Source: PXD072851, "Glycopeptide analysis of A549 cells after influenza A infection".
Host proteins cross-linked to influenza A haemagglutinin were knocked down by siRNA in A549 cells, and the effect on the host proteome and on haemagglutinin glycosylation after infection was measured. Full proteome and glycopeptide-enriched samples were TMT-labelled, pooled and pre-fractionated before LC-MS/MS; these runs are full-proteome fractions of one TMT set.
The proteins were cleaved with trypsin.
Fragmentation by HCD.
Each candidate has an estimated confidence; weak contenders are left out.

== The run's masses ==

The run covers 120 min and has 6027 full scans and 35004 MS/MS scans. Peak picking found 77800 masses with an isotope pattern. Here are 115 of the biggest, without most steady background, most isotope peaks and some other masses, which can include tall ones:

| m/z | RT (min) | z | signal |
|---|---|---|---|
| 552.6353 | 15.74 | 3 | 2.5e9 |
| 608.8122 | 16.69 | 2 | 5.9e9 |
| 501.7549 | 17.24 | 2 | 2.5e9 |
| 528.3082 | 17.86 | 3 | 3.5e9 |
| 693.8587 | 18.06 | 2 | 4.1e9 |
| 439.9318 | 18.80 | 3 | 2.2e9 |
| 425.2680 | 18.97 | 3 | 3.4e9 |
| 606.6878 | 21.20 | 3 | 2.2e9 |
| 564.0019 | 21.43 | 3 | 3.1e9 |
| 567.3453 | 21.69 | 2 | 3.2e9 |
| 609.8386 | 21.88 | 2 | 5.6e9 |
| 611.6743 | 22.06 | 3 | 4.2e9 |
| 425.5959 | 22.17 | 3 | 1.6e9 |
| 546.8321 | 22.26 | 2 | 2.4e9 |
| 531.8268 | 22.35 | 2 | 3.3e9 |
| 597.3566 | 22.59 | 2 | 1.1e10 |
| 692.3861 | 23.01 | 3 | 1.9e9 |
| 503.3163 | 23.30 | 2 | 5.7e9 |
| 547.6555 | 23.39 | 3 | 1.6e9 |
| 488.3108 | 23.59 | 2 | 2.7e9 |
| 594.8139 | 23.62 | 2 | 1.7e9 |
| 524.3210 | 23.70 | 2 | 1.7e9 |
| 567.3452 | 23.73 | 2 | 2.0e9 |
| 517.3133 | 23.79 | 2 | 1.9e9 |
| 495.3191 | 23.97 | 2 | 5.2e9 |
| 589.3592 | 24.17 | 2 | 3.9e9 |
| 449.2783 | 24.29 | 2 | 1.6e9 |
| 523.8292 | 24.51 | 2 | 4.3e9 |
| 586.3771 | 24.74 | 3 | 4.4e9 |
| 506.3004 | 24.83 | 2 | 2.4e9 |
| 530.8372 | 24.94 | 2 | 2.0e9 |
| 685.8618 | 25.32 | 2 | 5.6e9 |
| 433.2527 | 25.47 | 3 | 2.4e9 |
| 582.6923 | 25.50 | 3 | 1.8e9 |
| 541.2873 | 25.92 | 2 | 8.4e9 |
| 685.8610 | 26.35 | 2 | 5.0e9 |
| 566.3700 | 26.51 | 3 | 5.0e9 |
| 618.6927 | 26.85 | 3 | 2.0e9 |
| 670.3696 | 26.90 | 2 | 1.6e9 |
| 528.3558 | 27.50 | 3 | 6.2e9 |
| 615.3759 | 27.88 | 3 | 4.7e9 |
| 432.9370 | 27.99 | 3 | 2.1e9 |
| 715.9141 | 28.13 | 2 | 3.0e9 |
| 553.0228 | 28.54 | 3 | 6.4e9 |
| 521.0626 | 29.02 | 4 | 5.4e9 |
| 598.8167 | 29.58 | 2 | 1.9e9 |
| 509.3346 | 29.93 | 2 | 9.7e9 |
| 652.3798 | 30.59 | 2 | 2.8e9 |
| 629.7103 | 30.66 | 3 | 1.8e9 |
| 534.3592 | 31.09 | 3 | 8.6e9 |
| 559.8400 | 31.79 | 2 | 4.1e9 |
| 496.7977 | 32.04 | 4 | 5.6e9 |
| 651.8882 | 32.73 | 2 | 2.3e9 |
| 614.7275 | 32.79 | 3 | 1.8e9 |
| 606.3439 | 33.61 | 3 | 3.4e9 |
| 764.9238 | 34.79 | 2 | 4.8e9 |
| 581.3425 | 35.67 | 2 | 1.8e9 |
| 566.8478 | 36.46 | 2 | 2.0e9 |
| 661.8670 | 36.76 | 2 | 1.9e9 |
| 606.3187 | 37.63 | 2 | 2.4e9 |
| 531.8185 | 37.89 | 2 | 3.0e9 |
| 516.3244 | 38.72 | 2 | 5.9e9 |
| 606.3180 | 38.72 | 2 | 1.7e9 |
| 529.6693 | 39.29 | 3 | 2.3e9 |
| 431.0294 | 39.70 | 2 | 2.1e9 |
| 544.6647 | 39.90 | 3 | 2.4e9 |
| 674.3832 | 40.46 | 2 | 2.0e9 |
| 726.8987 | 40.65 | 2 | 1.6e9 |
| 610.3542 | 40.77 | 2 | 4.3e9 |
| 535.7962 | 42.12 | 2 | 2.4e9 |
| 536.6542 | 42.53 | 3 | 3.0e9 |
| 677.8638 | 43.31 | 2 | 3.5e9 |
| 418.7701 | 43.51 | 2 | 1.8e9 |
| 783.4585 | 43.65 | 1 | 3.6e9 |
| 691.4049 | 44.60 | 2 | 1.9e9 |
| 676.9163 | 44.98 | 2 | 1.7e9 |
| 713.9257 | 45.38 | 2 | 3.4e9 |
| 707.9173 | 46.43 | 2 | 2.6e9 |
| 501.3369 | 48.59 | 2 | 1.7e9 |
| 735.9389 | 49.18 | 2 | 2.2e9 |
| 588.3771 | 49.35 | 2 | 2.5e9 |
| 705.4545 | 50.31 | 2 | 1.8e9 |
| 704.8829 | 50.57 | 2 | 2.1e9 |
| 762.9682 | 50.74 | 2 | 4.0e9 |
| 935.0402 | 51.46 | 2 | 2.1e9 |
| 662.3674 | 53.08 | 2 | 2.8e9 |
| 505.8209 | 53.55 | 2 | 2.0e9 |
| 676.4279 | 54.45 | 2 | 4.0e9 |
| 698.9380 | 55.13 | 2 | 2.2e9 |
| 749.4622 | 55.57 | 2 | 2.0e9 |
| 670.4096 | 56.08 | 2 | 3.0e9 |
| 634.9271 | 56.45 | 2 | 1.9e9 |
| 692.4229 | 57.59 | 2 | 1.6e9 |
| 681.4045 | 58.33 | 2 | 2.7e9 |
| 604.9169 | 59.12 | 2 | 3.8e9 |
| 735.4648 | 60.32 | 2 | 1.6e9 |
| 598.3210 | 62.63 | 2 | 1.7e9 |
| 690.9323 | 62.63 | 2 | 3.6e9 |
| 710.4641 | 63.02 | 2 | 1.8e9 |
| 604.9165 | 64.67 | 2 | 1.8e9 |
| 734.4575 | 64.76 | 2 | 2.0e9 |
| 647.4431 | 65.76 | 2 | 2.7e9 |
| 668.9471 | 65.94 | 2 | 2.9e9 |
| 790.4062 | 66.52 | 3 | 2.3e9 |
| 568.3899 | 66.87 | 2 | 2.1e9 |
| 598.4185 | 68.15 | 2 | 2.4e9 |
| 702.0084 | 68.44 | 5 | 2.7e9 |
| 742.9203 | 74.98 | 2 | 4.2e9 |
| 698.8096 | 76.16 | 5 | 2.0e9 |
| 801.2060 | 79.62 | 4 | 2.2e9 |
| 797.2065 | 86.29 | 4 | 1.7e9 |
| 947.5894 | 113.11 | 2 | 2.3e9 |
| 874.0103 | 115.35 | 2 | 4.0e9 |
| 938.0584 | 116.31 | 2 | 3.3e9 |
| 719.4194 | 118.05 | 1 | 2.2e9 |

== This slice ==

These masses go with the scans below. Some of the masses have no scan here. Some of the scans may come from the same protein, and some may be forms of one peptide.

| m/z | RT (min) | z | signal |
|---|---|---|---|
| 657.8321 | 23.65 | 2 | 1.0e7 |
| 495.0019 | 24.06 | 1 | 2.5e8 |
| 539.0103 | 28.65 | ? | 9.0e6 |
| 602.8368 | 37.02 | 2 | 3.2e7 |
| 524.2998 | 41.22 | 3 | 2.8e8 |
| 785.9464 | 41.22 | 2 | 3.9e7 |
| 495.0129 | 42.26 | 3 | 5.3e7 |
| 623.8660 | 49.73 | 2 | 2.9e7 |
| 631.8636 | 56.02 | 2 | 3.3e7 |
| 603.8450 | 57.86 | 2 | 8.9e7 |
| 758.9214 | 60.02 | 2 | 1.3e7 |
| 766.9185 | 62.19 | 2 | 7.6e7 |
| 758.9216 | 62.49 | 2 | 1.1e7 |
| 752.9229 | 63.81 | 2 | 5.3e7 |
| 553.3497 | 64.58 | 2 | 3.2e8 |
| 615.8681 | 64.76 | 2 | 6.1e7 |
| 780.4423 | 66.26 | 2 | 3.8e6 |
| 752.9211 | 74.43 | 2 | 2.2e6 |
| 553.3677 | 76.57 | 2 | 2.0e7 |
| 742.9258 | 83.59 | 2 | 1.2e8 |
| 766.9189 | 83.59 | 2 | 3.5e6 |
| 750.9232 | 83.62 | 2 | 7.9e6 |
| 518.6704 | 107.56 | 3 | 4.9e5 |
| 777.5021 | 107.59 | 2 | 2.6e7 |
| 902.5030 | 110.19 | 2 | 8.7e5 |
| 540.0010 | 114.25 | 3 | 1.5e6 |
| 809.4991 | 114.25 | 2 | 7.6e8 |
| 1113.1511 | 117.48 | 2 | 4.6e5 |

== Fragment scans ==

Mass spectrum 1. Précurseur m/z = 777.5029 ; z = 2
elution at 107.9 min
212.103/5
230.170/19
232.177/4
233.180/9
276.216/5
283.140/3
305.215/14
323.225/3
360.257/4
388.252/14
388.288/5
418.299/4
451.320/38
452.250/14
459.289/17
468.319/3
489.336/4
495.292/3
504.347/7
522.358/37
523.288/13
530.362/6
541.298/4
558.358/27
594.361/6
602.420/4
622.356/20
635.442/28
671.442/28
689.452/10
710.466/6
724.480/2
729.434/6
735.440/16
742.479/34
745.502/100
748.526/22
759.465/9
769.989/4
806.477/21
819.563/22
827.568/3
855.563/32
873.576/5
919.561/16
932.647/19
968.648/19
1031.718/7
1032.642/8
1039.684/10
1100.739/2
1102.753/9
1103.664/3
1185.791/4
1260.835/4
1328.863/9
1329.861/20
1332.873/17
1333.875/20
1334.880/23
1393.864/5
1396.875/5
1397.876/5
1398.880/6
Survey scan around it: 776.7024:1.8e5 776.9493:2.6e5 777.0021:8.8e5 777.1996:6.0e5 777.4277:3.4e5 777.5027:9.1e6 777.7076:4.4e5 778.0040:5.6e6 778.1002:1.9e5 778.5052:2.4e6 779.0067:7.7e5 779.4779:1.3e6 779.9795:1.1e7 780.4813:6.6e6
Assignments:
451.320 → y1
522.358 → y2
635.442 → y3
748.526 → y4
819.563 → y5
932.647 → y6
1031.718 → y7
1102.753 → y8
452.250 → b1
523.288 → b2
622.356 → b3
735.440 → b4
806.477 → b5
919.561 → b6
1032.642 → b7
504.347 → y2-H2O
459.289 → b2-CH4SO
558.358 → b3-CH4SO
671.442 → b4-CH4SO
742.479 → b5-CH4SO
855.563 → b6-CH4SO
968.648 → b7-CH4SO
1039.684 → b8-CH4SO
495.292 → a2
594.361 → a3
745.502 → prec-CH4SO^2+
305.215 → whole tag
Peptide: (tmtpro)-M(ox)AVLALLAK(tmtpro)
Match confidence: 99%
Source protein: DNA-dependent protein kinase catalytic subunit (PRKDC, P78527)

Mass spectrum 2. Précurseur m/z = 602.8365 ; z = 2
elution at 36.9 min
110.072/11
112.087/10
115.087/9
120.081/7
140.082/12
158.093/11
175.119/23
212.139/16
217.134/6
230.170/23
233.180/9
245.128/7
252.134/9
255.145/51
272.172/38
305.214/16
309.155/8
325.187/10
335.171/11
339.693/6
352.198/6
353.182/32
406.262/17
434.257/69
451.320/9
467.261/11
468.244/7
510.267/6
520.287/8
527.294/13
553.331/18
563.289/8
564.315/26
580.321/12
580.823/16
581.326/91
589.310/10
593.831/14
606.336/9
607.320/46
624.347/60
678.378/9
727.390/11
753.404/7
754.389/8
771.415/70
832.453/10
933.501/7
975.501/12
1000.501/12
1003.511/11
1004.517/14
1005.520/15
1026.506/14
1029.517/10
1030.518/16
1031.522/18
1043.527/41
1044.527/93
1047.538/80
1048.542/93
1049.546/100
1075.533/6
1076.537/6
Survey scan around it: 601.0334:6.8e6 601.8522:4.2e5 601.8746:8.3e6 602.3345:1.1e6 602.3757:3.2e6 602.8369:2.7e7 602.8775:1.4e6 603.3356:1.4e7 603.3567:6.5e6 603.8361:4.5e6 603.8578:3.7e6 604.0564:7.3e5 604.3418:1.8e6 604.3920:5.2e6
Assignments:
175.119 → y1
272.172 → y2
527.294 → y5
624.347 → y6
771.415 → y7
434.257 → b1
581.326 → b2
678.378 → b3
832.453 → b5
933.501 → b6
158.093 → y1-NH3
255.145 → y2-NH3
510.267 → y5-NH3
606.336 → y6-H2O
607.320 → y6-NH3
753.404 → y7-H2O
754.389 → y7-NH3
406.262 → a1
553.331 → a2
593.831 → prec-H2O^2+
217.134 → internal-FP-CO
245.128 → internal-FP
252.134 → internal-PPG
353.182 → internal-PPGT
112.087 → R-NH3 immonium
120.081 → F immonium
305.214 → whole tag
Peptide: (tmtpro)-EFPPGTPR
Match confidence: 99%
Source protein: DNA-dependent protein kinase catalytic subunit (PRKDC, P78527)

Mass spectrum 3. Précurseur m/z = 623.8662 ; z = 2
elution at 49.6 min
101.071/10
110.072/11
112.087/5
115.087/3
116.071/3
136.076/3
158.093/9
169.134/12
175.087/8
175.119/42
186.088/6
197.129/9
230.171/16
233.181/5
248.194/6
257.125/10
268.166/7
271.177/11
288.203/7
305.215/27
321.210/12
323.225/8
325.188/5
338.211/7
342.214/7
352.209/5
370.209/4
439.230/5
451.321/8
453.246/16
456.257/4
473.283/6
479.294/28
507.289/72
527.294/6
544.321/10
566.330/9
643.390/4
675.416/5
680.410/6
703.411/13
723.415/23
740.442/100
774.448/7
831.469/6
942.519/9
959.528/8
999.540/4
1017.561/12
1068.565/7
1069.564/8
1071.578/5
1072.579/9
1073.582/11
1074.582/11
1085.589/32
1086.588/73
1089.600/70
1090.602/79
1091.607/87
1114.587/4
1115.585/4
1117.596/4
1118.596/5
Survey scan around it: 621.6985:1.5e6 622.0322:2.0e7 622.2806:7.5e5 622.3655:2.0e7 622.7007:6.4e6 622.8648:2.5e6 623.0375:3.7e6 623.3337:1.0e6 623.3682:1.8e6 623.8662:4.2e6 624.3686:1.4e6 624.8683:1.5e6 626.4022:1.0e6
Assignments:
175.119 → y1
288.203 → y2
473.283 → y4
544.321 → y5
643.390 → y6
740.442 → y7
507.289 → b1
703.411 → b3
774.448 → b4
831.469 → b5
959.528 → b6
158.093 → y1-NH3
271.177 → y2-NH3
456.257 → y4-NH3
527.294 → y5-NH3
723.415 → y7-NH3
479.294 → a1
675.416 → a3
257.125 → internal-AGQ
268.166 → internal-PVA
325.188 → internal-PVAG
370.209 → internal-AGQI
453.246 → internal-PVAGQ
566.330 → internal-PVAGQI
101.071 → Q immonium
112.087 → R-NH3 immonium
305.215 → whole tag
Peptide: (tmtpro)-W(ox)PVAGQIR
Match confidence: 90%
Source protein: DNA-dependent protein kinase catalytic subunit (PRKDC, P78527)

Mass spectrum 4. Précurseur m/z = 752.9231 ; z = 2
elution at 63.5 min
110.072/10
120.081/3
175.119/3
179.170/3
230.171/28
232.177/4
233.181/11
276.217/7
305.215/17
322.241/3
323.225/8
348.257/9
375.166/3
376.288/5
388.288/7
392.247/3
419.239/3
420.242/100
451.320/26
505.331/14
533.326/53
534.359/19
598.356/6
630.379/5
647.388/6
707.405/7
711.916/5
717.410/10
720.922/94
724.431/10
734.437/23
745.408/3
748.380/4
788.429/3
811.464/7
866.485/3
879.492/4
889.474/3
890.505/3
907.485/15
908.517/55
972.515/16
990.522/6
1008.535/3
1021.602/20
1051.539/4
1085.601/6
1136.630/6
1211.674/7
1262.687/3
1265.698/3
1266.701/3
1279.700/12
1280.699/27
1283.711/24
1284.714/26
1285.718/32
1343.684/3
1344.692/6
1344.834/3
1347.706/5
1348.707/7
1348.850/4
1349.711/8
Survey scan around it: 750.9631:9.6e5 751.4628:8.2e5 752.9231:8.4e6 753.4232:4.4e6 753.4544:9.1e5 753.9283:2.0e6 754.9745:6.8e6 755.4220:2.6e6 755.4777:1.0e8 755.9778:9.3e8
Assignments:
451.320 → y1
598.356 → y2
788.429 → y3
972.515 → y5
1085.601 → y6
420.242 → b1
533.326 → b2
630.379 → b3
717.410 → b4
907.485 → b5
534.359 → y2-CH4SO
724.431 → y3-CH4SO
811.464 → y4-CH4SO
908.517 → y5-CH4SO
1021.602 → y6-CH4SO
889.474 → b5-H2O
990.522 → b6-CH4SO
392.247 → a1
505.331 → a2
879.492 → a5
720.922 → prec-CH4SO^2+
375.166 → internal-PSW(kyn)
305.215 → whole tag
Peptide: (tmtpro)-DLPSW(kyn)M(ox)K(tmtpro)
Match confidence: 90%
Source protein: DNA-dependent protein kinase catalytic subunit (PRKDC, P78527)

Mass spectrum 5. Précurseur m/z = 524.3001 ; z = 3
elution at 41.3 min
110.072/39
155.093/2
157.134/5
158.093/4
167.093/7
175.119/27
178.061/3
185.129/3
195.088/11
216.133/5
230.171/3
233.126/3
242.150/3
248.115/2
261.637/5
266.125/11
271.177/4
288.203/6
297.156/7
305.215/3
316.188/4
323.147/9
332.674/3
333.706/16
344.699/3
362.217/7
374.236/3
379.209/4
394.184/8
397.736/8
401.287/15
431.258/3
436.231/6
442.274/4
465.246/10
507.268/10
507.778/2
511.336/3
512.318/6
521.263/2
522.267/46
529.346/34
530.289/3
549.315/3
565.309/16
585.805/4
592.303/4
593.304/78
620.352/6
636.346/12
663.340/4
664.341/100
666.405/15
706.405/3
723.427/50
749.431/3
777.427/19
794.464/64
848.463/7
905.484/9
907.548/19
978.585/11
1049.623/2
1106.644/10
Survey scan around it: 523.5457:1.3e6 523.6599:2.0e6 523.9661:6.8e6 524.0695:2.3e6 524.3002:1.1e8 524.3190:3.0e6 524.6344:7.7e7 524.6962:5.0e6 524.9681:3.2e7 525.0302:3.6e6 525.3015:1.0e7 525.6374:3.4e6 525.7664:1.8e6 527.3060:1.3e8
Assignments:
175.119 → y1
288.203 → y2
401.287 → y3
529.346 → y4
666.405 → y5
333.706 → y5^2+
723.427 → y6
362.217 → y6^2+
794.464 → y7
397.736 → y7^2+
907.548 → y8
978.585 → y9
1049.623 → y10
1106.644 → y11
465.246 → b1
522.267 → b2
593.304 → b3
664.341 → b4
777.427 → b5
848.463 → b6
905.484 → b7
585.805 → b9^2+
158.093 → y1-NH3
271.177 → y2-NH3
511.336 → y4-H2O
512.318 → y4-NH3
706.405 → y6-NH3
565.309 → a3
636.346 → a4
749.431 → a5
157.134 → internal-AL-CO
167.093 → internal-GH-CO
185.129 → internal-AL
195.088 → internal-GH
242.150 → internal-QL
266.125 → internal-HQ
323.147 → internal-GHQ
379.209 → internal-HQL
394.184 → internal-AGHQ
436.231 → internal-GHQL
110.072 → H immonium
305.215 → whole tag
Peptide: (tmtpro)-C(cam)GAALAGHQLIR
Match confidence: 99%
Source protein: DNA-dependent protein kinase catalytic subunit (PRKDC, P78527)

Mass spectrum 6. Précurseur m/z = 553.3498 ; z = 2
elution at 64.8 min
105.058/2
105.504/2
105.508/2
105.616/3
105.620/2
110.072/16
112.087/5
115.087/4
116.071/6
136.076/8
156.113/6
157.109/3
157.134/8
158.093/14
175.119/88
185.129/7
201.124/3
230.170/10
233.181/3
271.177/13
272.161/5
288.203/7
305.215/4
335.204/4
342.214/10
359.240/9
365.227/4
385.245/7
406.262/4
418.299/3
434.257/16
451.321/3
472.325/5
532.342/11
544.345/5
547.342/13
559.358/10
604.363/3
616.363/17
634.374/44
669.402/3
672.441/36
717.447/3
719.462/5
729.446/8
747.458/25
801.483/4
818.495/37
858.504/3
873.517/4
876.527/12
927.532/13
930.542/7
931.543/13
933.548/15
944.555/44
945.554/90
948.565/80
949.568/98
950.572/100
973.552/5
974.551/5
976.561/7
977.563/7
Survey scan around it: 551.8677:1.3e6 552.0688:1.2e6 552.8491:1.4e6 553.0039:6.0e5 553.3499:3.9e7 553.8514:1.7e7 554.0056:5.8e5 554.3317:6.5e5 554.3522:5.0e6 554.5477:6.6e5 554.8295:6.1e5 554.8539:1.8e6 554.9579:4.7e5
Assignments:
175.119 → y1
288.203 → y2
359.240 → y3
472.325 → y4
559.358 → y5
672.441 → y6
434.257 → b1
547.342 → b2
634.374 → b3
747.458 → b4
818.495 → b5
157.109 → y1-H2O
158.093 → y1-NH3
271.177 → y2-NH3
342.214 → y3-NH3
616.363 → b3-H2O
729.446 → b4-H2O
406.262 → a1
719.462 → a4
544.345 → prec-H2O^2+
272.161 → internal-SIA
385.245 → internal-LSIA
112.087 → R-NH3 immonium
305.215 → whole tag
Peptide: (tmtpro)-ELSIAIR
Match confidence: 75%
Not ruled out: (tmtpro)-EISLALR (25%)
Mass alone cannot separate the I and L versions.
Source protein: DNA-dependent protein kinase catalytic subunit (PRKDC, P78527) (or a close relative)

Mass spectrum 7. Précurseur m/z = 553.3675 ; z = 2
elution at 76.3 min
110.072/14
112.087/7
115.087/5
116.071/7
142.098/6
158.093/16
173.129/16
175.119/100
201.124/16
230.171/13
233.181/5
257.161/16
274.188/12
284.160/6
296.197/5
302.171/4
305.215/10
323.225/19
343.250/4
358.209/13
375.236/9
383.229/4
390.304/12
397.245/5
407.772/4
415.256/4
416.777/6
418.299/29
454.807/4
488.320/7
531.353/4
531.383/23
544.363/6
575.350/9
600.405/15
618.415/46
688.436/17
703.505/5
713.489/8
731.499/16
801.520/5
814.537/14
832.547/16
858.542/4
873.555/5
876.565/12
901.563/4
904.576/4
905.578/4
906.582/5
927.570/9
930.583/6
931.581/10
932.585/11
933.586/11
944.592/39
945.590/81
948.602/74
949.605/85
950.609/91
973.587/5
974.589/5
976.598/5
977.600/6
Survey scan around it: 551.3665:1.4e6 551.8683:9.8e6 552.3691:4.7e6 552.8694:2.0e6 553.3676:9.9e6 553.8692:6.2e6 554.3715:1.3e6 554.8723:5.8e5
Assignments:
175.119 → y1
274.188 → y2
375.236 → y3
488.320 → y4
575.350 → y5
688.436 → y6
418.299 → b1
531.383 → b2
618.415 → b3
731.499 → b4
832.547 → b5
158.093 → y1-NH3
257.161 → y2-NH3
358.209 → y3-NH3
600.405 → b3-H2O
713.489 → b4-H2O
814.537 → b5-H2O
390.304 → a1
703.505 → a4
544.363 → prec-H2O^2+
284.160 → internal-SIT-H2O
302.171 → internal-SIT
415.256 → internal-LSIT
112.087 → R-NH3 immonium
305.215 → whole tag
Peptide: (tmtpro)-LLSITVR
Match confidence: 99%
Source protein: DNA-dependent protein kinase catalytic subunit (PRKDC, P78527)

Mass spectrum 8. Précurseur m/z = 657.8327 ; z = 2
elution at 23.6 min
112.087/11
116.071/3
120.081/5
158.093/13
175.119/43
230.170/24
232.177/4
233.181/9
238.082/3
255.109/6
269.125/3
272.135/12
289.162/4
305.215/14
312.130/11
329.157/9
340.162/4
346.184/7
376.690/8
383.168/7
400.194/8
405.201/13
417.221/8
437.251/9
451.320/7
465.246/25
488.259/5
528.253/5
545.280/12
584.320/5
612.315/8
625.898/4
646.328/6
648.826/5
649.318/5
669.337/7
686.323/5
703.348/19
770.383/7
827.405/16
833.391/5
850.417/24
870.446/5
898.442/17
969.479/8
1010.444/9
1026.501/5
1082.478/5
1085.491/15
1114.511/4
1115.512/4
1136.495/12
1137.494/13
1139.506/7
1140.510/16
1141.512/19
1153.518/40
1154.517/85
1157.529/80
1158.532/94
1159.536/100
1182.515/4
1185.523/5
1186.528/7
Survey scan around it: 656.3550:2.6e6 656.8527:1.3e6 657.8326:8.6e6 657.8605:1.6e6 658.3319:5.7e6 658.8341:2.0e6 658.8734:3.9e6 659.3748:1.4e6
Assignments:
175.119 → y1
289.162 → y2
346.184 → y3
417.221 → y4
488.259 → y5
545.280 → y6
646.328 → y7
703.348 → y8
850.417 → y9
465.246 → b1
612.315 → b2
669.337 → b3
770.383 → b4
827.405 → b5
898.442 → b6
969.479 → b7
1026.501 → b8
158.093 → y1-NH3
272.135 → y2-NH3
329.157 → y3-NH3
400.194 → y4-NH3
528.253 → y6-NH3
686.323 → y8-NH3
833.391 → y9-NH3
437.251 → a1
584.320 → a2
870.446 → a6
648.826 → prec-H2O^2+
649.318 → prec-NH3^2+
112.087 → R-NH3 immonium
120.081 → F immonium
305.215 → whole tag
Peptide: (tmtpro)-C(cam)FGTGAAGNR
Match confidence: 99%
Source protein: DNA-dependent protein kinase catalytic subunit (PRKDC, P78527)

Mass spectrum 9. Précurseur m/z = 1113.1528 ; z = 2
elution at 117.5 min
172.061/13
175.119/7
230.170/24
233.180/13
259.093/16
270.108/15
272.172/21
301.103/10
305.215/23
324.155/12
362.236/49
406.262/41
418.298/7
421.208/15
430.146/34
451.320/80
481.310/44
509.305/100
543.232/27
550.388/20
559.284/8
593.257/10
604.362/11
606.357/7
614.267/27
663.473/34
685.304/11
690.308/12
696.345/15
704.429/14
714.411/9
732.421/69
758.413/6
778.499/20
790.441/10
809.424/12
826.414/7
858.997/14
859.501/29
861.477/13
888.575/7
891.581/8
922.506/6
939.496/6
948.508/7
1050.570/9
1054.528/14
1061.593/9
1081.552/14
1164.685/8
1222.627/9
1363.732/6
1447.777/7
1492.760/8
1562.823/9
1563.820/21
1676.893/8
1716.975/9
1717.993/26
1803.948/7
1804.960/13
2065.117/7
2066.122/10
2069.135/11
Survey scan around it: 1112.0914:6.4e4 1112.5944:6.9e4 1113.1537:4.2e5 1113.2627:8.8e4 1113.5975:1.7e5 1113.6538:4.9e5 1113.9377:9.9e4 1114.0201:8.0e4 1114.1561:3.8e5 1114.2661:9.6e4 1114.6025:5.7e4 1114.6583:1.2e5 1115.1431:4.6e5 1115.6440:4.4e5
Assignments:
451.320 → y1
550.388 → y2
663.473 → y3
778.499 → y4
891.581 → y5
1164.685 → y7
1716.975 → y13
858.997 → y13^2+
362.236 → b1
509.305 → b2
606.357 → b3
790.441 → b5
861.477 → b6
948.508 → b7
1061.593 → b8
1447.777 → b11
1562.823 → b12
481.310 → a2
305.215 → whole tag
Peptide: (tmtpro)-GFPPSASLC(cam)LLDLVK(tmtpro)
Match confidence: 99%
Source protein: DNA-dependent protein kinase catalytic subunit (PRKDC, P78527)

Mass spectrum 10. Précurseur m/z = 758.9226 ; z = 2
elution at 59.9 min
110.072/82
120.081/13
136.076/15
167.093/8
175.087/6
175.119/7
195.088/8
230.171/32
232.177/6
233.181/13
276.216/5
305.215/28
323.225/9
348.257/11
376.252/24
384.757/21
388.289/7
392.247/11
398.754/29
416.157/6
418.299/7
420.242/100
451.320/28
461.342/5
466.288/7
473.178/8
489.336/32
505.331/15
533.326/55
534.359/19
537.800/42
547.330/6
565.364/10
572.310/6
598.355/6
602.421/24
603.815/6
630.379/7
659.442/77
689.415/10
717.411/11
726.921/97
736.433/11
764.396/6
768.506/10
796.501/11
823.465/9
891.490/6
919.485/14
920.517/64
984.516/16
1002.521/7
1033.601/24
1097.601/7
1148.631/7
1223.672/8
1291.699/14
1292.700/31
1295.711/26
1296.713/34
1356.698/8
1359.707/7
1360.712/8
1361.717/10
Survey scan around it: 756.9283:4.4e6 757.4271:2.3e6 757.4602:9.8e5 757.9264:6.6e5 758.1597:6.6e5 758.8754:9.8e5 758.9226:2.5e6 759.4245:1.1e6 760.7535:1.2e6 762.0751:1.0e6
Relative to scan 4, this peptide measures about 12.00 Da heavier. Recurring here: scan 4's b1, b2, b3, b4, y1 and y2. Shifted by that mass: scan 4's b5 to 919.485, y5 to 984.516, y6 to 1097.601.
Assignments:
451.320 → y1
598.355 → y2
984.516 → y5
1097.601 → y6
420.242 → b1
533.326 → b2
630.379 → b3
717.411 → b4
919.485 → b5
534.359 → y2-CH4SO
736.433 → y3-CH4SO
823.465 → y4-CH4SO
920.517 → y5-CH4SO
1033.601 → y6-CH4SO
1002.521 → b6-CH4SO
392.247 → a1
505.331 → a2
689.415 → a4
891.490 → a5
726.921 → prec-CH4SO^2+
305.215 → whole tag
Peptide: (tmtpro)-DLPSW(ox)M(ox)K(tmtpro)
Match confidence: 90%
Source protein: DNA-dependent protein kinase catalytic subunit (PRKDC, P78527)

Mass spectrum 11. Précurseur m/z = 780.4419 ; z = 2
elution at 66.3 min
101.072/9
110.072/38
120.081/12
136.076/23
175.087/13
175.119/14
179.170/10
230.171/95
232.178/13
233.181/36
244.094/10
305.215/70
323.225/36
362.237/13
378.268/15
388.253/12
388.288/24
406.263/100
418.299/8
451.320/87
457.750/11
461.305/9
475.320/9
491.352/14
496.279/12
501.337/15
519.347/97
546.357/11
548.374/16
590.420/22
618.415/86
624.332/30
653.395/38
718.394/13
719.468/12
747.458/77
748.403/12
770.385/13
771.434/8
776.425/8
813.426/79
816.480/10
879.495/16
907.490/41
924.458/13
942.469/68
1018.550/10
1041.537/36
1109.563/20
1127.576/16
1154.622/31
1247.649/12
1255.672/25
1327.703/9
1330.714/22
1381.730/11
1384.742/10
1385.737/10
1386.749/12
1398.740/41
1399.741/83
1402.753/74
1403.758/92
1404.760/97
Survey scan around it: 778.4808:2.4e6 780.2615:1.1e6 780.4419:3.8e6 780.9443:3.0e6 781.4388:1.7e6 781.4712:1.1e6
Assignments:
451.320 → y1
653.395 → y2
813.426 → y3
942.469 → y4
1041.537 → y5
1154.622 → y6
406.263 → b1
519.347 → b2
618.415 → b3
747.458 → b4
907.490 → b5
1109.563 → b6
924.458 → y4-H2O
501.337 → b2-H2O
378.268 → a1
491.352 → a2
590.420 → a3
719.468 → a4
879.495 → a5
771.434 → prec-H2O^2+
305.215 → whole tag
Peptide: (tmtpro)-TLVEC(cam)W(ox)K(tmtpro)
Match confidence: 90%
Source protein: DNA-dependent protein kinase catalytic subunit (PRKDC, P78527)

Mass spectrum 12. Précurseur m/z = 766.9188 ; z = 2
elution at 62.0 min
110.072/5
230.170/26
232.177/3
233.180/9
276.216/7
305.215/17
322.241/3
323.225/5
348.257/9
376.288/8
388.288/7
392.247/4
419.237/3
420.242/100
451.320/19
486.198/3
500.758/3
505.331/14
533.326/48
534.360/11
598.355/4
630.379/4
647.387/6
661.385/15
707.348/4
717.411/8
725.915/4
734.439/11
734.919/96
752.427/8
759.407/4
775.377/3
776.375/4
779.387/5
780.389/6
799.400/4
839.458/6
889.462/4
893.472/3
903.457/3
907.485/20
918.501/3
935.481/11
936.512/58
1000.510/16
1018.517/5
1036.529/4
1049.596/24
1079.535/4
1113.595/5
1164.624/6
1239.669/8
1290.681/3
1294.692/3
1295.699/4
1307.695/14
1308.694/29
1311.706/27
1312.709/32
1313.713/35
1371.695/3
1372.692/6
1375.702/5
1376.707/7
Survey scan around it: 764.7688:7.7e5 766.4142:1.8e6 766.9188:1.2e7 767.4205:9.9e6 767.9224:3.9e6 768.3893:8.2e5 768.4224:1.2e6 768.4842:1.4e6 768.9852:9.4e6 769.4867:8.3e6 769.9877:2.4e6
Relative to scan 10, this peptide measures about 15.99 Da heavier. The peaks in common include that scan's b1, b2, b3, b4, y1 and y2. Moved by the same mass: that scan's b5 to 935.481, y5 to 1000.510, y6 to 1113.595.
Assignments:
451.320 → y1
598.355 → y2
903.457 → y4
1000.510 → y5
500.758 → y5^2+
1113.595 → y6
420.242 → b1
533.326 → b2
630.379 → b3
717.411 → b4
935.481 → b5
534.360 → y2-CH4SO
752.427 → y3-CH4SO
799.400 → y3-NH3
839.458 → y4-CH4SO
936.512 → y5-CH4SO
1049.596 → y6-CH4SO
1018.517 → b6-CH4SO
392.247 → a1
505.331 → a2
907.485 → a5
734.919 → prec-CH4SO^2+
305.215 → whole tag
Peptide: (tmtpro)-DLPSW(diox)M(ox)K(tmtpro)
Match confidence: 90%
Source protein: DNA-dependent protein kinase catalytic subunit (PRKDC, P78527)

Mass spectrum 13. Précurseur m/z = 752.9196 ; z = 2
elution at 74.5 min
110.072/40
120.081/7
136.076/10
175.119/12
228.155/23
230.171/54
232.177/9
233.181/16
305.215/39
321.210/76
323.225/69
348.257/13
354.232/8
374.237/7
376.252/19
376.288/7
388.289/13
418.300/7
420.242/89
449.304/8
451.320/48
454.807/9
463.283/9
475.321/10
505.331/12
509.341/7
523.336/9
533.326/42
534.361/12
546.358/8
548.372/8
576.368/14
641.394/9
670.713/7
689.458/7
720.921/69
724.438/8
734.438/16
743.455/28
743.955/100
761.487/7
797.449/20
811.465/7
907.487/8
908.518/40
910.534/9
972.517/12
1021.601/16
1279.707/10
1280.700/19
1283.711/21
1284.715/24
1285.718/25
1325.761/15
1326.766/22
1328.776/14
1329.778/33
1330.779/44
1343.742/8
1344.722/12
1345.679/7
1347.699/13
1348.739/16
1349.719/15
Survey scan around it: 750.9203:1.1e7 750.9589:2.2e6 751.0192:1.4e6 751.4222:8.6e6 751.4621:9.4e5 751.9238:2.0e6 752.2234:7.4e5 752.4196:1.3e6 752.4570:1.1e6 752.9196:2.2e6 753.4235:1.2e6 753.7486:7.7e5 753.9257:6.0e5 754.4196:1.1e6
Same precursor as scan 4, but 11 min later. The peaks in common include scan 4's b1, b2, b5, y1 and y5.
Assignments:
451.320 → y1
972.517 → y5
420.242 → b1
533.326 → b2
907.487 → b5
534.361 → y2-CH4SO
811.465 → y4-CH4SO
908.518 → y5-CH4SO
1021.601 → y6-CH4SO
505.331 → a2
720.921 → prec-CH4SO^2+
305.215 → whole tag
Peptide: (tmtpro)-DLPSW(kyn)M(ox)K(tmtpro)
Match confidence: 85%
Source protein: DNA-dependent protein kinase catalytic subunit (PRKDC, P78527)

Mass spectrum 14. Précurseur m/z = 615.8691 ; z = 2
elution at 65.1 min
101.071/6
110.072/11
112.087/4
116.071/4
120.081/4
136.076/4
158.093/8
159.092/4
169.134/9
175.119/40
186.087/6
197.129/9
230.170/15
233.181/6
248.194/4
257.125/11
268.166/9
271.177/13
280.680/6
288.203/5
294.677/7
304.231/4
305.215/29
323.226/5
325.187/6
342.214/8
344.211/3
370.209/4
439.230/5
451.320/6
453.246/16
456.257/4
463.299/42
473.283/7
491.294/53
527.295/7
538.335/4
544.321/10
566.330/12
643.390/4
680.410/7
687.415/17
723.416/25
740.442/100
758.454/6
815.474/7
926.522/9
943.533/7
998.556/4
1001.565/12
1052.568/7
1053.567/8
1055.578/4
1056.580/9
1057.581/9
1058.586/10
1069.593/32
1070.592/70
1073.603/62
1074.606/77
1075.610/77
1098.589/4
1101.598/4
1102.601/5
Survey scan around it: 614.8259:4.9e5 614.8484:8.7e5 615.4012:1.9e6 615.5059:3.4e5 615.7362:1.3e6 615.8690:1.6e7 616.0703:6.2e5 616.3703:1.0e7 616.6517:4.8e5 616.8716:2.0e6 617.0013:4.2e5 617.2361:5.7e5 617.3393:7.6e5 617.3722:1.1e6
Relative to scan 3, this peptide measures about 15.99 Da lighter. Recurring here: that scan's y1, y2, y4, y5, y6 and y7. Shifted by that mass: that scan's b1 to 491.294, b3 to 687.415, b4 to 758.454, b5 to 815.474, b6 to 943.533.
Assignments:
175.119 → y1
288.203 → y2
473.283 → y4
544.321 → y5
643.390 → y6
740.442 → y7
491.294 → b1
687.415 → b3
758.454 → b4
815.474 → b5
943.533 → b6
158.093 → y1-NH3
271.177 → y2-NH3
456.257 → y4-NH3
527.295 → y5-NH3
723.416 → y7-NH3
463.299 → a1
257.125 → internal-AGQ
268.166 → internal-PVA
325.187 → internal-PVAG
370.209 → internal-AGQI
453.246 → internal-PVAGQ
566.330 → internal-PVAGQI
101.071 → Q immonium
112.087 → R-NH3 immonium
159.092 → W immonium
305.215 → whole tag
Peptide: (tmtpro)-WPVAGQIR
Match confidence: 99%
Source protein: DNA-dependent protein kinase catalytic subunit (PRKDC, P78527)

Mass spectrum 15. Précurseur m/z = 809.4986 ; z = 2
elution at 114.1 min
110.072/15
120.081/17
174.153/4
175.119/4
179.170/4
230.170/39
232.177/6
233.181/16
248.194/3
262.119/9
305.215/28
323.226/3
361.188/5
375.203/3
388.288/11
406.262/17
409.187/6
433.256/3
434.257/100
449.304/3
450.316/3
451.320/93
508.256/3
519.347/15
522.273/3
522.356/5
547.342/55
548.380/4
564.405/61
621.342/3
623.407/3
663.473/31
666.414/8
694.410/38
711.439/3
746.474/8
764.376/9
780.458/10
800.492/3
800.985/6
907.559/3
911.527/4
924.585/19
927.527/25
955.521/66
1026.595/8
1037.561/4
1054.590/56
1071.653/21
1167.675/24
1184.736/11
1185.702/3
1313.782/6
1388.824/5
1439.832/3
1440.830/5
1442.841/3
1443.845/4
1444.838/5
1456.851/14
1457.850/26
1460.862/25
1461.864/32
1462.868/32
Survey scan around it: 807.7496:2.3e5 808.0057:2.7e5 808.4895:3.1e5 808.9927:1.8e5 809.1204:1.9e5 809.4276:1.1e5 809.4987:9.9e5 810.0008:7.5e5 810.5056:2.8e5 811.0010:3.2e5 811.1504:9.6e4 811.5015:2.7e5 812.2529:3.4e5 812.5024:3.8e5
Assignments:
451.320 → y1
564.405 → y2
663.473 → y3
924.585 → y5
1071.653 → y6
1184.736 → y7
434.257 → b1
547.342 → b2
694.410 → b3
955.521 → b5
1054.590 → b6
1167.675 → b7
907.559 → y5-NH3
1037.561 → b6-NH3
406.262 → a1
519.347 → a2
666.414 → a3
927.527 → a5
1026.595 → a6
800.492 → prec-H2O^2+
800.985 → prec-NH3^2+
262.119 → internal-FN
361.188 → internal-NFV
375.203 → internal-IFN
409.187 → internal-FNF
508.256 → internal-FNFV
522.273 → internal-IFNF
120.081 → F immonium
305.215 → whole tag
Peptide: (tmtpro)-EIFNFVLK(tmtpro)
Match confidence: 99%
Source protein: DNA-dependent protein kinase catalytic subunit (PRKDC, P78527)

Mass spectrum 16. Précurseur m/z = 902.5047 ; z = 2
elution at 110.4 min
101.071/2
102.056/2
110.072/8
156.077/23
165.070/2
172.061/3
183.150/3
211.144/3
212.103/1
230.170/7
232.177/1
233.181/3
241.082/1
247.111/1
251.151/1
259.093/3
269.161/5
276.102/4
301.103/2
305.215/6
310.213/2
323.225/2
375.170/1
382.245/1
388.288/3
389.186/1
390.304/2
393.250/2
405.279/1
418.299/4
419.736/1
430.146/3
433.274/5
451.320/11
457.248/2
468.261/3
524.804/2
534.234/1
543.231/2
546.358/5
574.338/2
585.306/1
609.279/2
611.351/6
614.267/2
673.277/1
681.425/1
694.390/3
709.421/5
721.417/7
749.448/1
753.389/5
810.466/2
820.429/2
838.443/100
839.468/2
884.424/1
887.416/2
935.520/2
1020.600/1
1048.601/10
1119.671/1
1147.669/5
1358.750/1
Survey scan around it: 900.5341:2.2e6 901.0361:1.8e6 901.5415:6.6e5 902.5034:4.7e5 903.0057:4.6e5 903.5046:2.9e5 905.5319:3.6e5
Assignments:
156.077 → y1
269.161 → y2
382.245 → y3
433.274 → b1
546.358 → b2
709.421 → b3
935.520 → b5
1048.601 → b6
1147.669 → b7
251.151 → y2-H2O
405.279 → a1
681.425 → a3
1020.600 → a6
1119.671 → a7
310.213 → internal-PLV
375.170 → internal-VM(ox)Q
389.186 → internal-M(ox)QL
457.248 → internal-PLVM(ox)
585.306 → internal-PLVM(ox)Q
101.071 → Q immonium
102.056 → E immonium
110.072 → H immonium
305.215 → whole tag
Peptide: (tmtpro)-QLYEPLVM(ox)QLIH
Match confidence: 99%
Source protein: DNA-dependent protein kinase catalytic subunit (PRKDC, P78527)

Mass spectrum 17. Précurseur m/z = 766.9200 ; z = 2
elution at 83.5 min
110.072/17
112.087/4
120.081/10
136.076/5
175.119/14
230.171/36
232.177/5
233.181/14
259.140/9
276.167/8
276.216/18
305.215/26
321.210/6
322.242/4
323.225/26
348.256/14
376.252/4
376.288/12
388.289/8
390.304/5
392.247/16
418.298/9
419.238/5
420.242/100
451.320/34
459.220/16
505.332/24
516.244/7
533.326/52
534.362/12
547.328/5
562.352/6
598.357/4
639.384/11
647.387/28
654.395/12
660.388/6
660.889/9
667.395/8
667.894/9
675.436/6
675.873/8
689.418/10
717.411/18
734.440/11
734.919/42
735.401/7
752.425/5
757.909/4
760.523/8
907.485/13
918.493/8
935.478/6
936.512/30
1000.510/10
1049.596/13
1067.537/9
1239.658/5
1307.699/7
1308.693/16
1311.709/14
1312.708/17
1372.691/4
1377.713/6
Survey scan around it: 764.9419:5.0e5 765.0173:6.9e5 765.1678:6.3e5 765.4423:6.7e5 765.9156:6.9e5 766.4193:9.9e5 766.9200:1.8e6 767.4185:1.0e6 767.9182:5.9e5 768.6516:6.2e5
The same precursor as scan 12, but 22 min later. The peaks in common include that scan's b1, b2, b4, b5, y1, y2 and y5.
Assignments:
451.320 → y1
598.357 → y2
1000.510 → y5
420.242 → b1
533.326 → b2
717.411 → b4
935.478 → b5
752.425 → y3-CH4SO
936.512 → y5-CH4SO
1049.596 → y6-CH4SO
392.247 → a1
505.332 → a2
689.418 → a4
907.485 → a5
734.919 → prec-CH4SO^2+
757.909 → prec-H2O^2+
516.244 → internal-LPSW(diox)
305.215 → whole tag
Peptide: (tmtpro)-DLPSW(diox)M(ox)K(tmtpro)
Match confidence: 90%
Source protein: DNA-dependent protein kinase catalytic subunit (PRKDC, P78527)

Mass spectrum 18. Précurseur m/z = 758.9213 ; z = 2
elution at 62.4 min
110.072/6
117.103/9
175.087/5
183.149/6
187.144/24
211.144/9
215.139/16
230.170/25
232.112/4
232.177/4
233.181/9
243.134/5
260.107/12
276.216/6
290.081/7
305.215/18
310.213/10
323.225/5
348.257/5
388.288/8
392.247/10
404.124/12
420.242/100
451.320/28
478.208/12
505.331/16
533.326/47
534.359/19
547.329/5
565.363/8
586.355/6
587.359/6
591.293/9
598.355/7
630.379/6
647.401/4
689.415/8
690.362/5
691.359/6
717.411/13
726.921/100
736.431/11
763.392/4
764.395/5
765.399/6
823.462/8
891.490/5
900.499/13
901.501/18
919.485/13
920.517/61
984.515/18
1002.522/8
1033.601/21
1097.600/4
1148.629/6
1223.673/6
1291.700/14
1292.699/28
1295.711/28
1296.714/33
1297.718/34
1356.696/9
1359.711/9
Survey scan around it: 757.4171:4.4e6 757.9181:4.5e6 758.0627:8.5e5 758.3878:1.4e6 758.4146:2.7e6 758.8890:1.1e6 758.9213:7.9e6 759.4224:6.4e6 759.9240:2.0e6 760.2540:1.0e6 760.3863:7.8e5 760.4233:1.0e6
The same precursor as scan 10, but 3 min later. Shared peaks include scan 10's b2, b3, b4, b5, y1, y2, y5 and y6.
Assignments:
451.320 → y1
598.355 → y2
984.515 → y5
1097.600 → y6
420.242 → b1
533.326 → b2
630.379 → b3
717.411 → b4
919.485 → b5
534.359 → y2-CH4SO
736.431 → y3-CH4SO
823.462 → y4-CH4SO
920.517 → y5-CH4SO
1033.601 → y6-CH4SO
1002.522 → b6-CH4SO
392.247 → a1
505.331 → a2
689.415 → a4
891.490 → a5
726.921 → prec-CH4SO^2+
305.215 → whole tag
Peptide: (tmtpro)-DLPSW(ox)M(ox)K(tmtpro)
Match confidence: 90%
Source protein: DNA-dependent protein kinase catalytic subunit (PRKDC, P78527)

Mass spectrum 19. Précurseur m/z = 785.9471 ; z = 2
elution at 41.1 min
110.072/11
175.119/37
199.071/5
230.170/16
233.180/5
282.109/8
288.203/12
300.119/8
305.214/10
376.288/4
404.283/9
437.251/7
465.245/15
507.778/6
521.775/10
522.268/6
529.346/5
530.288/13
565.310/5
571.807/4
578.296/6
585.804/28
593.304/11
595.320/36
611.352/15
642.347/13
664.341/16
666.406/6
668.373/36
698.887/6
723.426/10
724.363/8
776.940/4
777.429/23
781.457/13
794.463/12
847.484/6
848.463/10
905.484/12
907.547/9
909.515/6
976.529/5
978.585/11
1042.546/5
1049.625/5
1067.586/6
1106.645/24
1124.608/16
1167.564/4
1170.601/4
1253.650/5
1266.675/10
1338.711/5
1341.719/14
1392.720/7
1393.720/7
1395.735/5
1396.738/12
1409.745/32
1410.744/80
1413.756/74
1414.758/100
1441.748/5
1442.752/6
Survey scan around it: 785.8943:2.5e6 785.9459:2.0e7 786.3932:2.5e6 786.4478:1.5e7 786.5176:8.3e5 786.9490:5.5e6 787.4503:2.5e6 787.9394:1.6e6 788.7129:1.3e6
The same neutral mass as scan 5, at another charge and at about the same time. Shared peaks include that scan's y4, y5, y6, y7, y8, y9, y10 and y11.
Assignments:
175.119 → y1
288.203 → y2
529.346 → y4
666.406 → y5
723.426 → y6
794.463 → y7
907.547 → y8
978.585 → y9
1049.625 → y10
1106.645 → y11
465.245 → b1
522.268 → b2
593.304 → b3
664.341 → b4
777.429 → b5
848.463 → b6
905.484 → b7
1042.546 → b8
521.775 → b8^2+
1170.601 → b9
585.804 → b9^2+
642.347 → b10^2+
698.887 → b11^2+
437.251 → a1
565.310 → a3
776.940 → prec-H2O^2+
110.072 → H immonium
305.214 → whole tag
Peptide: (tmtpro)-C(cam)GAALAGHQLIR
Match confidence: 99%
Source protein: DNA-dependent protein kinase catalytic subunit (PRKDC, P78527)

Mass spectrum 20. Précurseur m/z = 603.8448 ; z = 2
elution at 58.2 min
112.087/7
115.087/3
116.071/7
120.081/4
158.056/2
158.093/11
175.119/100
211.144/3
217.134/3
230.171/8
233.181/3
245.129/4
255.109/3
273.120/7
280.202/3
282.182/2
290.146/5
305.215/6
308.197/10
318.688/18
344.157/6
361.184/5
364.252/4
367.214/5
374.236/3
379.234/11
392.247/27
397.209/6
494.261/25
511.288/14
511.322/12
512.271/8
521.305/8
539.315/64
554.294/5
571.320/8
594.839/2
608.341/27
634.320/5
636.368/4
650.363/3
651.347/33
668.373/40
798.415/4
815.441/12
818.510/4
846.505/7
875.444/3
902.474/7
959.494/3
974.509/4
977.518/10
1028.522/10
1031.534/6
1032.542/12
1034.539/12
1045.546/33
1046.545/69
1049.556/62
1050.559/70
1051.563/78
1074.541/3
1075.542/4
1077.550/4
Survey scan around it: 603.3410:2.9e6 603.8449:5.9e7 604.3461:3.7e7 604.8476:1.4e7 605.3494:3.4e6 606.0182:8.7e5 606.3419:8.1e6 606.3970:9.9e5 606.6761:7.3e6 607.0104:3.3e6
Assignments:
175.119 → y1
290.146 → y2
361.184 → y3
571.320 → y5
668.373 → y6
815.441 → y7
392.247 → b1
539.315 → b2
636.368 → b3
846.505 → b5
158.093 → y1-NH3
273.120 → y2-NH3
344.157 → y3-NH3
554.294 → y5-NH3
650.363 → y6-H2O
651.347 → y6-NH3
798.415 → y7-NH3
521.305 → b2-H2O
364.252 → a1
511.322 → a2
818.510 → a5
594.839 → prec-H2O^2+
282.182 → internal-PLA
308.197 → internal-PPL
379.234 → internal-PPLA
397.209 → internal-PLAD
494.261 → internal-PPLAD
112.087 → R-NH3 immonium
120.081 → F immonium
305.215 → whole tag
Peptide: (tmtpro)-SFPPLADR
Match confidence: 99%
Source protein: DNA-dependent protein kinase catalytic subunit (PRKDC, P78527)

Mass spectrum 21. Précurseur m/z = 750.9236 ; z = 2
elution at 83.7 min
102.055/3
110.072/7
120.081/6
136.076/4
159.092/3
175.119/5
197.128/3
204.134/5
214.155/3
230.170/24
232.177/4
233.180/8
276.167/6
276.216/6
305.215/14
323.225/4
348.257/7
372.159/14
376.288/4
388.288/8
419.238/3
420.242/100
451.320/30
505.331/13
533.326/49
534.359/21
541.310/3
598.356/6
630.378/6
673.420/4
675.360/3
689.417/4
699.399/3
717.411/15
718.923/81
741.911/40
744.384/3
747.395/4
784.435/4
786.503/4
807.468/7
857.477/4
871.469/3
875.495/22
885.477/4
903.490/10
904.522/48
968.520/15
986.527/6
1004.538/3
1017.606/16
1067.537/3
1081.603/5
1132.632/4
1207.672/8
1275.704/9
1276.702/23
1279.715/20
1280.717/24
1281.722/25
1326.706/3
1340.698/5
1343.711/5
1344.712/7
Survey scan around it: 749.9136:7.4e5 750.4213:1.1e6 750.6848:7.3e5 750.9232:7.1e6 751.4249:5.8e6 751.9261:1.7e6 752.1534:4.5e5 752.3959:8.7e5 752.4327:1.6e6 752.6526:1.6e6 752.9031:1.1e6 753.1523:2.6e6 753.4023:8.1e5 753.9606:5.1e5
Relative to scan 18, the neutral mass is about 16.00 Da lighter. Shared peaks include scan 18's b1, b2, b3, b4, y1 and y2. Shifted by that mass: that scan's b5 to 903.490, y5 to 968.520, y6 to 1081.603.
Assignments:
451.320 → y1
598.356 → y2
784.435 → y3
871.469 → y4
968.520 → y5
1081.603 → y6
541.310 → y6^2+
420.242 → b1
533.326 → b2
630.378 → b3
717.411 → b4
903.490 → b5
534.359 → y2-CH4SO
807.468 → y4-CH4SO
904.522 → y5-CH4SO
1017.606 → y6-CH4SO
699.399 → b4-H2O
885.477 → b5-H2O
986.527 → b6-CH4SO
505.331 → a2
689.417 → a4
875.495 → a5
718.923 → prec-CH4SO^2+
741.911 → prec-H2O^2+
159.092 → W immonium
305.215 → whole tag
Peptide: (tmtpro)-DLPSWM(ox)K(tmtpro)
Match confidence: 99%
Source protein: DNA-dependent protein kinase catalytic subunit (PRKDC, P78527)

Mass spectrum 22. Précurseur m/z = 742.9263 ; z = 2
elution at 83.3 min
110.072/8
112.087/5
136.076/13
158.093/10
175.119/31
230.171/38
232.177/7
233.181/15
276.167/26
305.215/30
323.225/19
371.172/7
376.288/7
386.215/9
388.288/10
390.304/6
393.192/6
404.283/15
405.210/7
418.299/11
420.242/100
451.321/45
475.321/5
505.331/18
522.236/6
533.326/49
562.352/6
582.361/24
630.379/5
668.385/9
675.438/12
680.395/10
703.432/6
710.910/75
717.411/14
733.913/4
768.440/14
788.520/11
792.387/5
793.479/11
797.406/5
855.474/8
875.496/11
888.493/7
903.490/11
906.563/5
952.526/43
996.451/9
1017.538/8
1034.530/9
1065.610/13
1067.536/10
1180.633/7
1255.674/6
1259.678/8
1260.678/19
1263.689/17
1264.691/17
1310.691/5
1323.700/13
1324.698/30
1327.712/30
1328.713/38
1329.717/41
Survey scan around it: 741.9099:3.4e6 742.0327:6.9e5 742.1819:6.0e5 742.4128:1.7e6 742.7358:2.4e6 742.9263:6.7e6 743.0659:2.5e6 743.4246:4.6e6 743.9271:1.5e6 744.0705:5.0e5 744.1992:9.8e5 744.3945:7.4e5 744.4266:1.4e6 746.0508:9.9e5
Against scan 21, the neutral mass is about 15.99 Da lighter. Shared peaks include that scan's b1, b2, b3, b4, b5 and y1. Moved by the same mass: scan 21's y2 to 582.361, y3 to 768.440, y4 to 855.474, y5 to 952.526, y6 to 1065.610.
Assignments:
451.321 → y1
582.361 → y2
768.440 → y3
855.474 → y4
952.526 → y5
1065.610 → y6
420.242 → b1
533.326 → b2
630.379 → b3
717.411 → b4
903.490 → b5
1034.530 → b6
505.331 → a2
875.496 → a5
371.172 → internal-PSW
305.215 → whole tag
Peptide: (tmtpro)-DLPSWMK(tmtpro)
Match confidence: 99%
Source protein: DNA-dependent protein kinase catalytic subunit (PRKDC, P78527)
Apparently also in the isolation window: (tmtpro)-ISGLIYEETR, charge 2, m/z 742.92; its peaks: y1 175.119, y2 276.167, y3 405.210, b3 562.352, b4 675.438, b5 788.520, y9 1067.536

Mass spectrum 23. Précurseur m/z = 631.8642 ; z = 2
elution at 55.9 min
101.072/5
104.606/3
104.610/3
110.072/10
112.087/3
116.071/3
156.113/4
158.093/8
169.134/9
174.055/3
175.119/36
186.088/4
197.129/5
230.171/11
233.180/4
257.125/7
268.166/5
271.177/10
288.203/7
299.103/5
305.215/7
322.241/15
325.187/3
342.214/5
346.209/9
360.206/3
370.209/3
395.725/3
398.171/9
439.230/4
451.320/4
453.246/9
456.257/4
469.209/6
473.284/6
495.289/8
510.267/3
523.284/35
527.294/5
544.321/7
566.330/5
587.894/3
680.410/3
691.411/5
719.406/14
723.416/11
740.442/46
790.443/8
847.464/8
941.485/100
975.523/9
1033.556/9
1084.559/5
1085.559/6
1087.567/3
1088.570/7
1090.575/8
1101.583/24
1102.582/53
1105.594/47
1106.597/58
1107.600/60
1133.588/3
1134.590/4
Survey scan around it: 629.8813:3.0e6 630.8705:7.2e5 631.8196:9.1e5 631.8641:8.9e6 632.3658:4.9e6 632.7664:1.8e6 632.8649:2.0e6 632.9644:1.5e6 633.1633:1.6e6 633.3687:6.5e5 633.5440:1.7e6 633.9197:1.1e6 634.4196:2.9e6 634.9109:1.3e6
Compared with scan 14, the neutral mass is about 31.99 Da heavier. Shared peaks include scan 14's y1, y2, y4, y5 and y7. Moved by the same mass: that scan's b1 to 523.284, b3 to 719.406, b4 to 790.443, b5 to 847.464, b6 to 975.523.
Assignments:
175.119 → y1
288.203 → y2
473.284 → y4
544.321 → y5
740.442 → y7
523.284 → b1
719.406 → b3
790.443 → b4
847.464 → b5
975.523 → b6
158.093 → y1-NH3
271.177 → y2-NH3
456.257 → y4-NH3
527.294 → y5-NH3
723.416 → y7-NH3
495.289 → a1
691.411 → a3
257.125 → internal-AGQ
268.166 → internal-PVA
325.187 → internal-PVAG
370.209 → internal-AGQI
453.246 → internal-PVAGQ
566.330 → internal-PVAGQI
101.072 → Q immonium
112.087 → R-NH3 immonium
305.215 → whole tag
Peptide: (tmtpro)-W(diox)PVAGQIR
Match confidence: 90%
Source protein: DNA-dependent protein kinase catalytic subunit (PRKDC, P78527)

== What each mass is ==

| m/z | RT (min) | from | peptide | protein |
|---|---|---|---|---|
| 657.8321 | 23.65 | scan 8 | (tmtpro)-C(cam)FGTGAAGNR | PRKDC |
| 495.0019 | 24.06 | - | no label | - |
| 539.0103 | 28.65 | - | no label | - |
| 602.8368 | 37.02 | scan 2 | (tmtpro)-EFPPGTPR | PRKDC |
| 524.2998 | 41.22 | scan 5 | (tmtpro)-C(cam)GAALAGHQLIR | PRKDC |
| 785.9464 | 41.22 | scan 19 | (tmtpro)-C(cam)GAALAGHQLIR | PRKDC |
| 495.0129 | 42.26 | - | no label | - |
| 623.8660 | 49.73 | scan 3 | (tmtpro)-W(ox)PVAGQIR | PRKDC |
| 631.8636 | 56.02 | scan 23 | (tmtpro)-W(diox)PVAGQIR | PRKDC |
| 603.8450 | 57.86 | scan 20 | (tmtpro)-SFPPLADR | PRKDC |
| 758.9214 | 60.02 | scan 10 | (tmtpro)-DLPSW(ox)M(ox)K(tmtpro) | PRKDC |
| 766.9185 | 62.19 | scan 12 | (tmtpro)-DLPSW(diox)M(ox)K(tmtpro) | PRKDC |
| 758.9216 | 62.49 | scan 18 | (tmtpro)-DLPSW(ox)M(ox)K(tmtpro) | PRKDC |
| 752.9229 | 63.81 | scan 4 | (tmtpro)-DLPSW(kyn)M(ox)K(tmtpro) | PRKDC |
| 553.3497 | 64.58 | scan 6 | (tmtpro)-ELSIAIR (I or L uncertain) | PRKDC (or a close relative) |
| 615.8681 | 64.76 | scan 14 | (tmtpro)-WPVAGQIR | PRKDC |
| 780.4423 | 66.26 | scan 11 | (tmtpro)-TLVEC(cam)W(ox)K(tmtpro) | PRKDC |
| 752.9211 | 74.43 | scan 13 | (tmtpro)-DLPSW(kyn)M(ox)K(tmtpro) | PRKDC |
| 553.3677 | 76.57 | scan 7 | (tmtpro)-LLSITVR | PRKDC |
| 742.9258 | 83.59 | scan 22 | (tmtpro)-DLPSWMK(tmtpro) | PRKDC |
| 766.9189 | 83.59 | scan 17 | (tmtpro)-DLPSW(diox)M(ox)K(tmtpro) | PRKDC |
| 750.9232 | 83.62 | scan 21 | (tmtpro)-DLPSWM(ox)K(tmtpro) | PRKDC |
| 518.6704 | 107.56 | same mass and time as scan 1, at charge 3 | (tmtpro)-M(ox)AVLALLAK(tmtpro) | PRKDC |
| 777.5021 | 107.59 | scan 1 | (tmtpro)-M(ox)AVLALLAK(tmtpro) | PRKDC |
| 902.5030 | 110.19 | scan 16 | (tmtpro)-QLYEPLVM(ox)QLIH | PRKDC |
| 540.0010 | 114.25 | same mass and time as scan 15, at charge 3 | (tmtpro)-EIFNFVLK(tmtpro) | PRKDC |
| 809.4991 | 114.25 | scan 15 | (tmtpro)-EIFNFVLK(tmtpro) | PRKDC |
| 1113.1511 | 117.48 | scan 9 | (tmtpro)-GFPPSASLC(cam)LLDLVK(tmtpro) | PRKDC |

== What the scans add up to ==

- Scans 1, 2, 3, 4, 5, 6, 7, 8, 9, 10, 11, 12, 13, 14, 15, 16, 17, 18, 19, 20, 21, 22 and 23: 13 peptides of DNA-dependent protein kinase catalytic subunit (PRKDC, P78527). These scans cover residues 25-36, 247-254, 358-364, 669-675, 982-993, 1156-1170, 1312-1321, 1643-1651, 1728-1735, 2121-2127, 2240-2246, 2370-2377 and 2629-2636 of its 4128 residues. 1 of the peptides could also come from a close relative.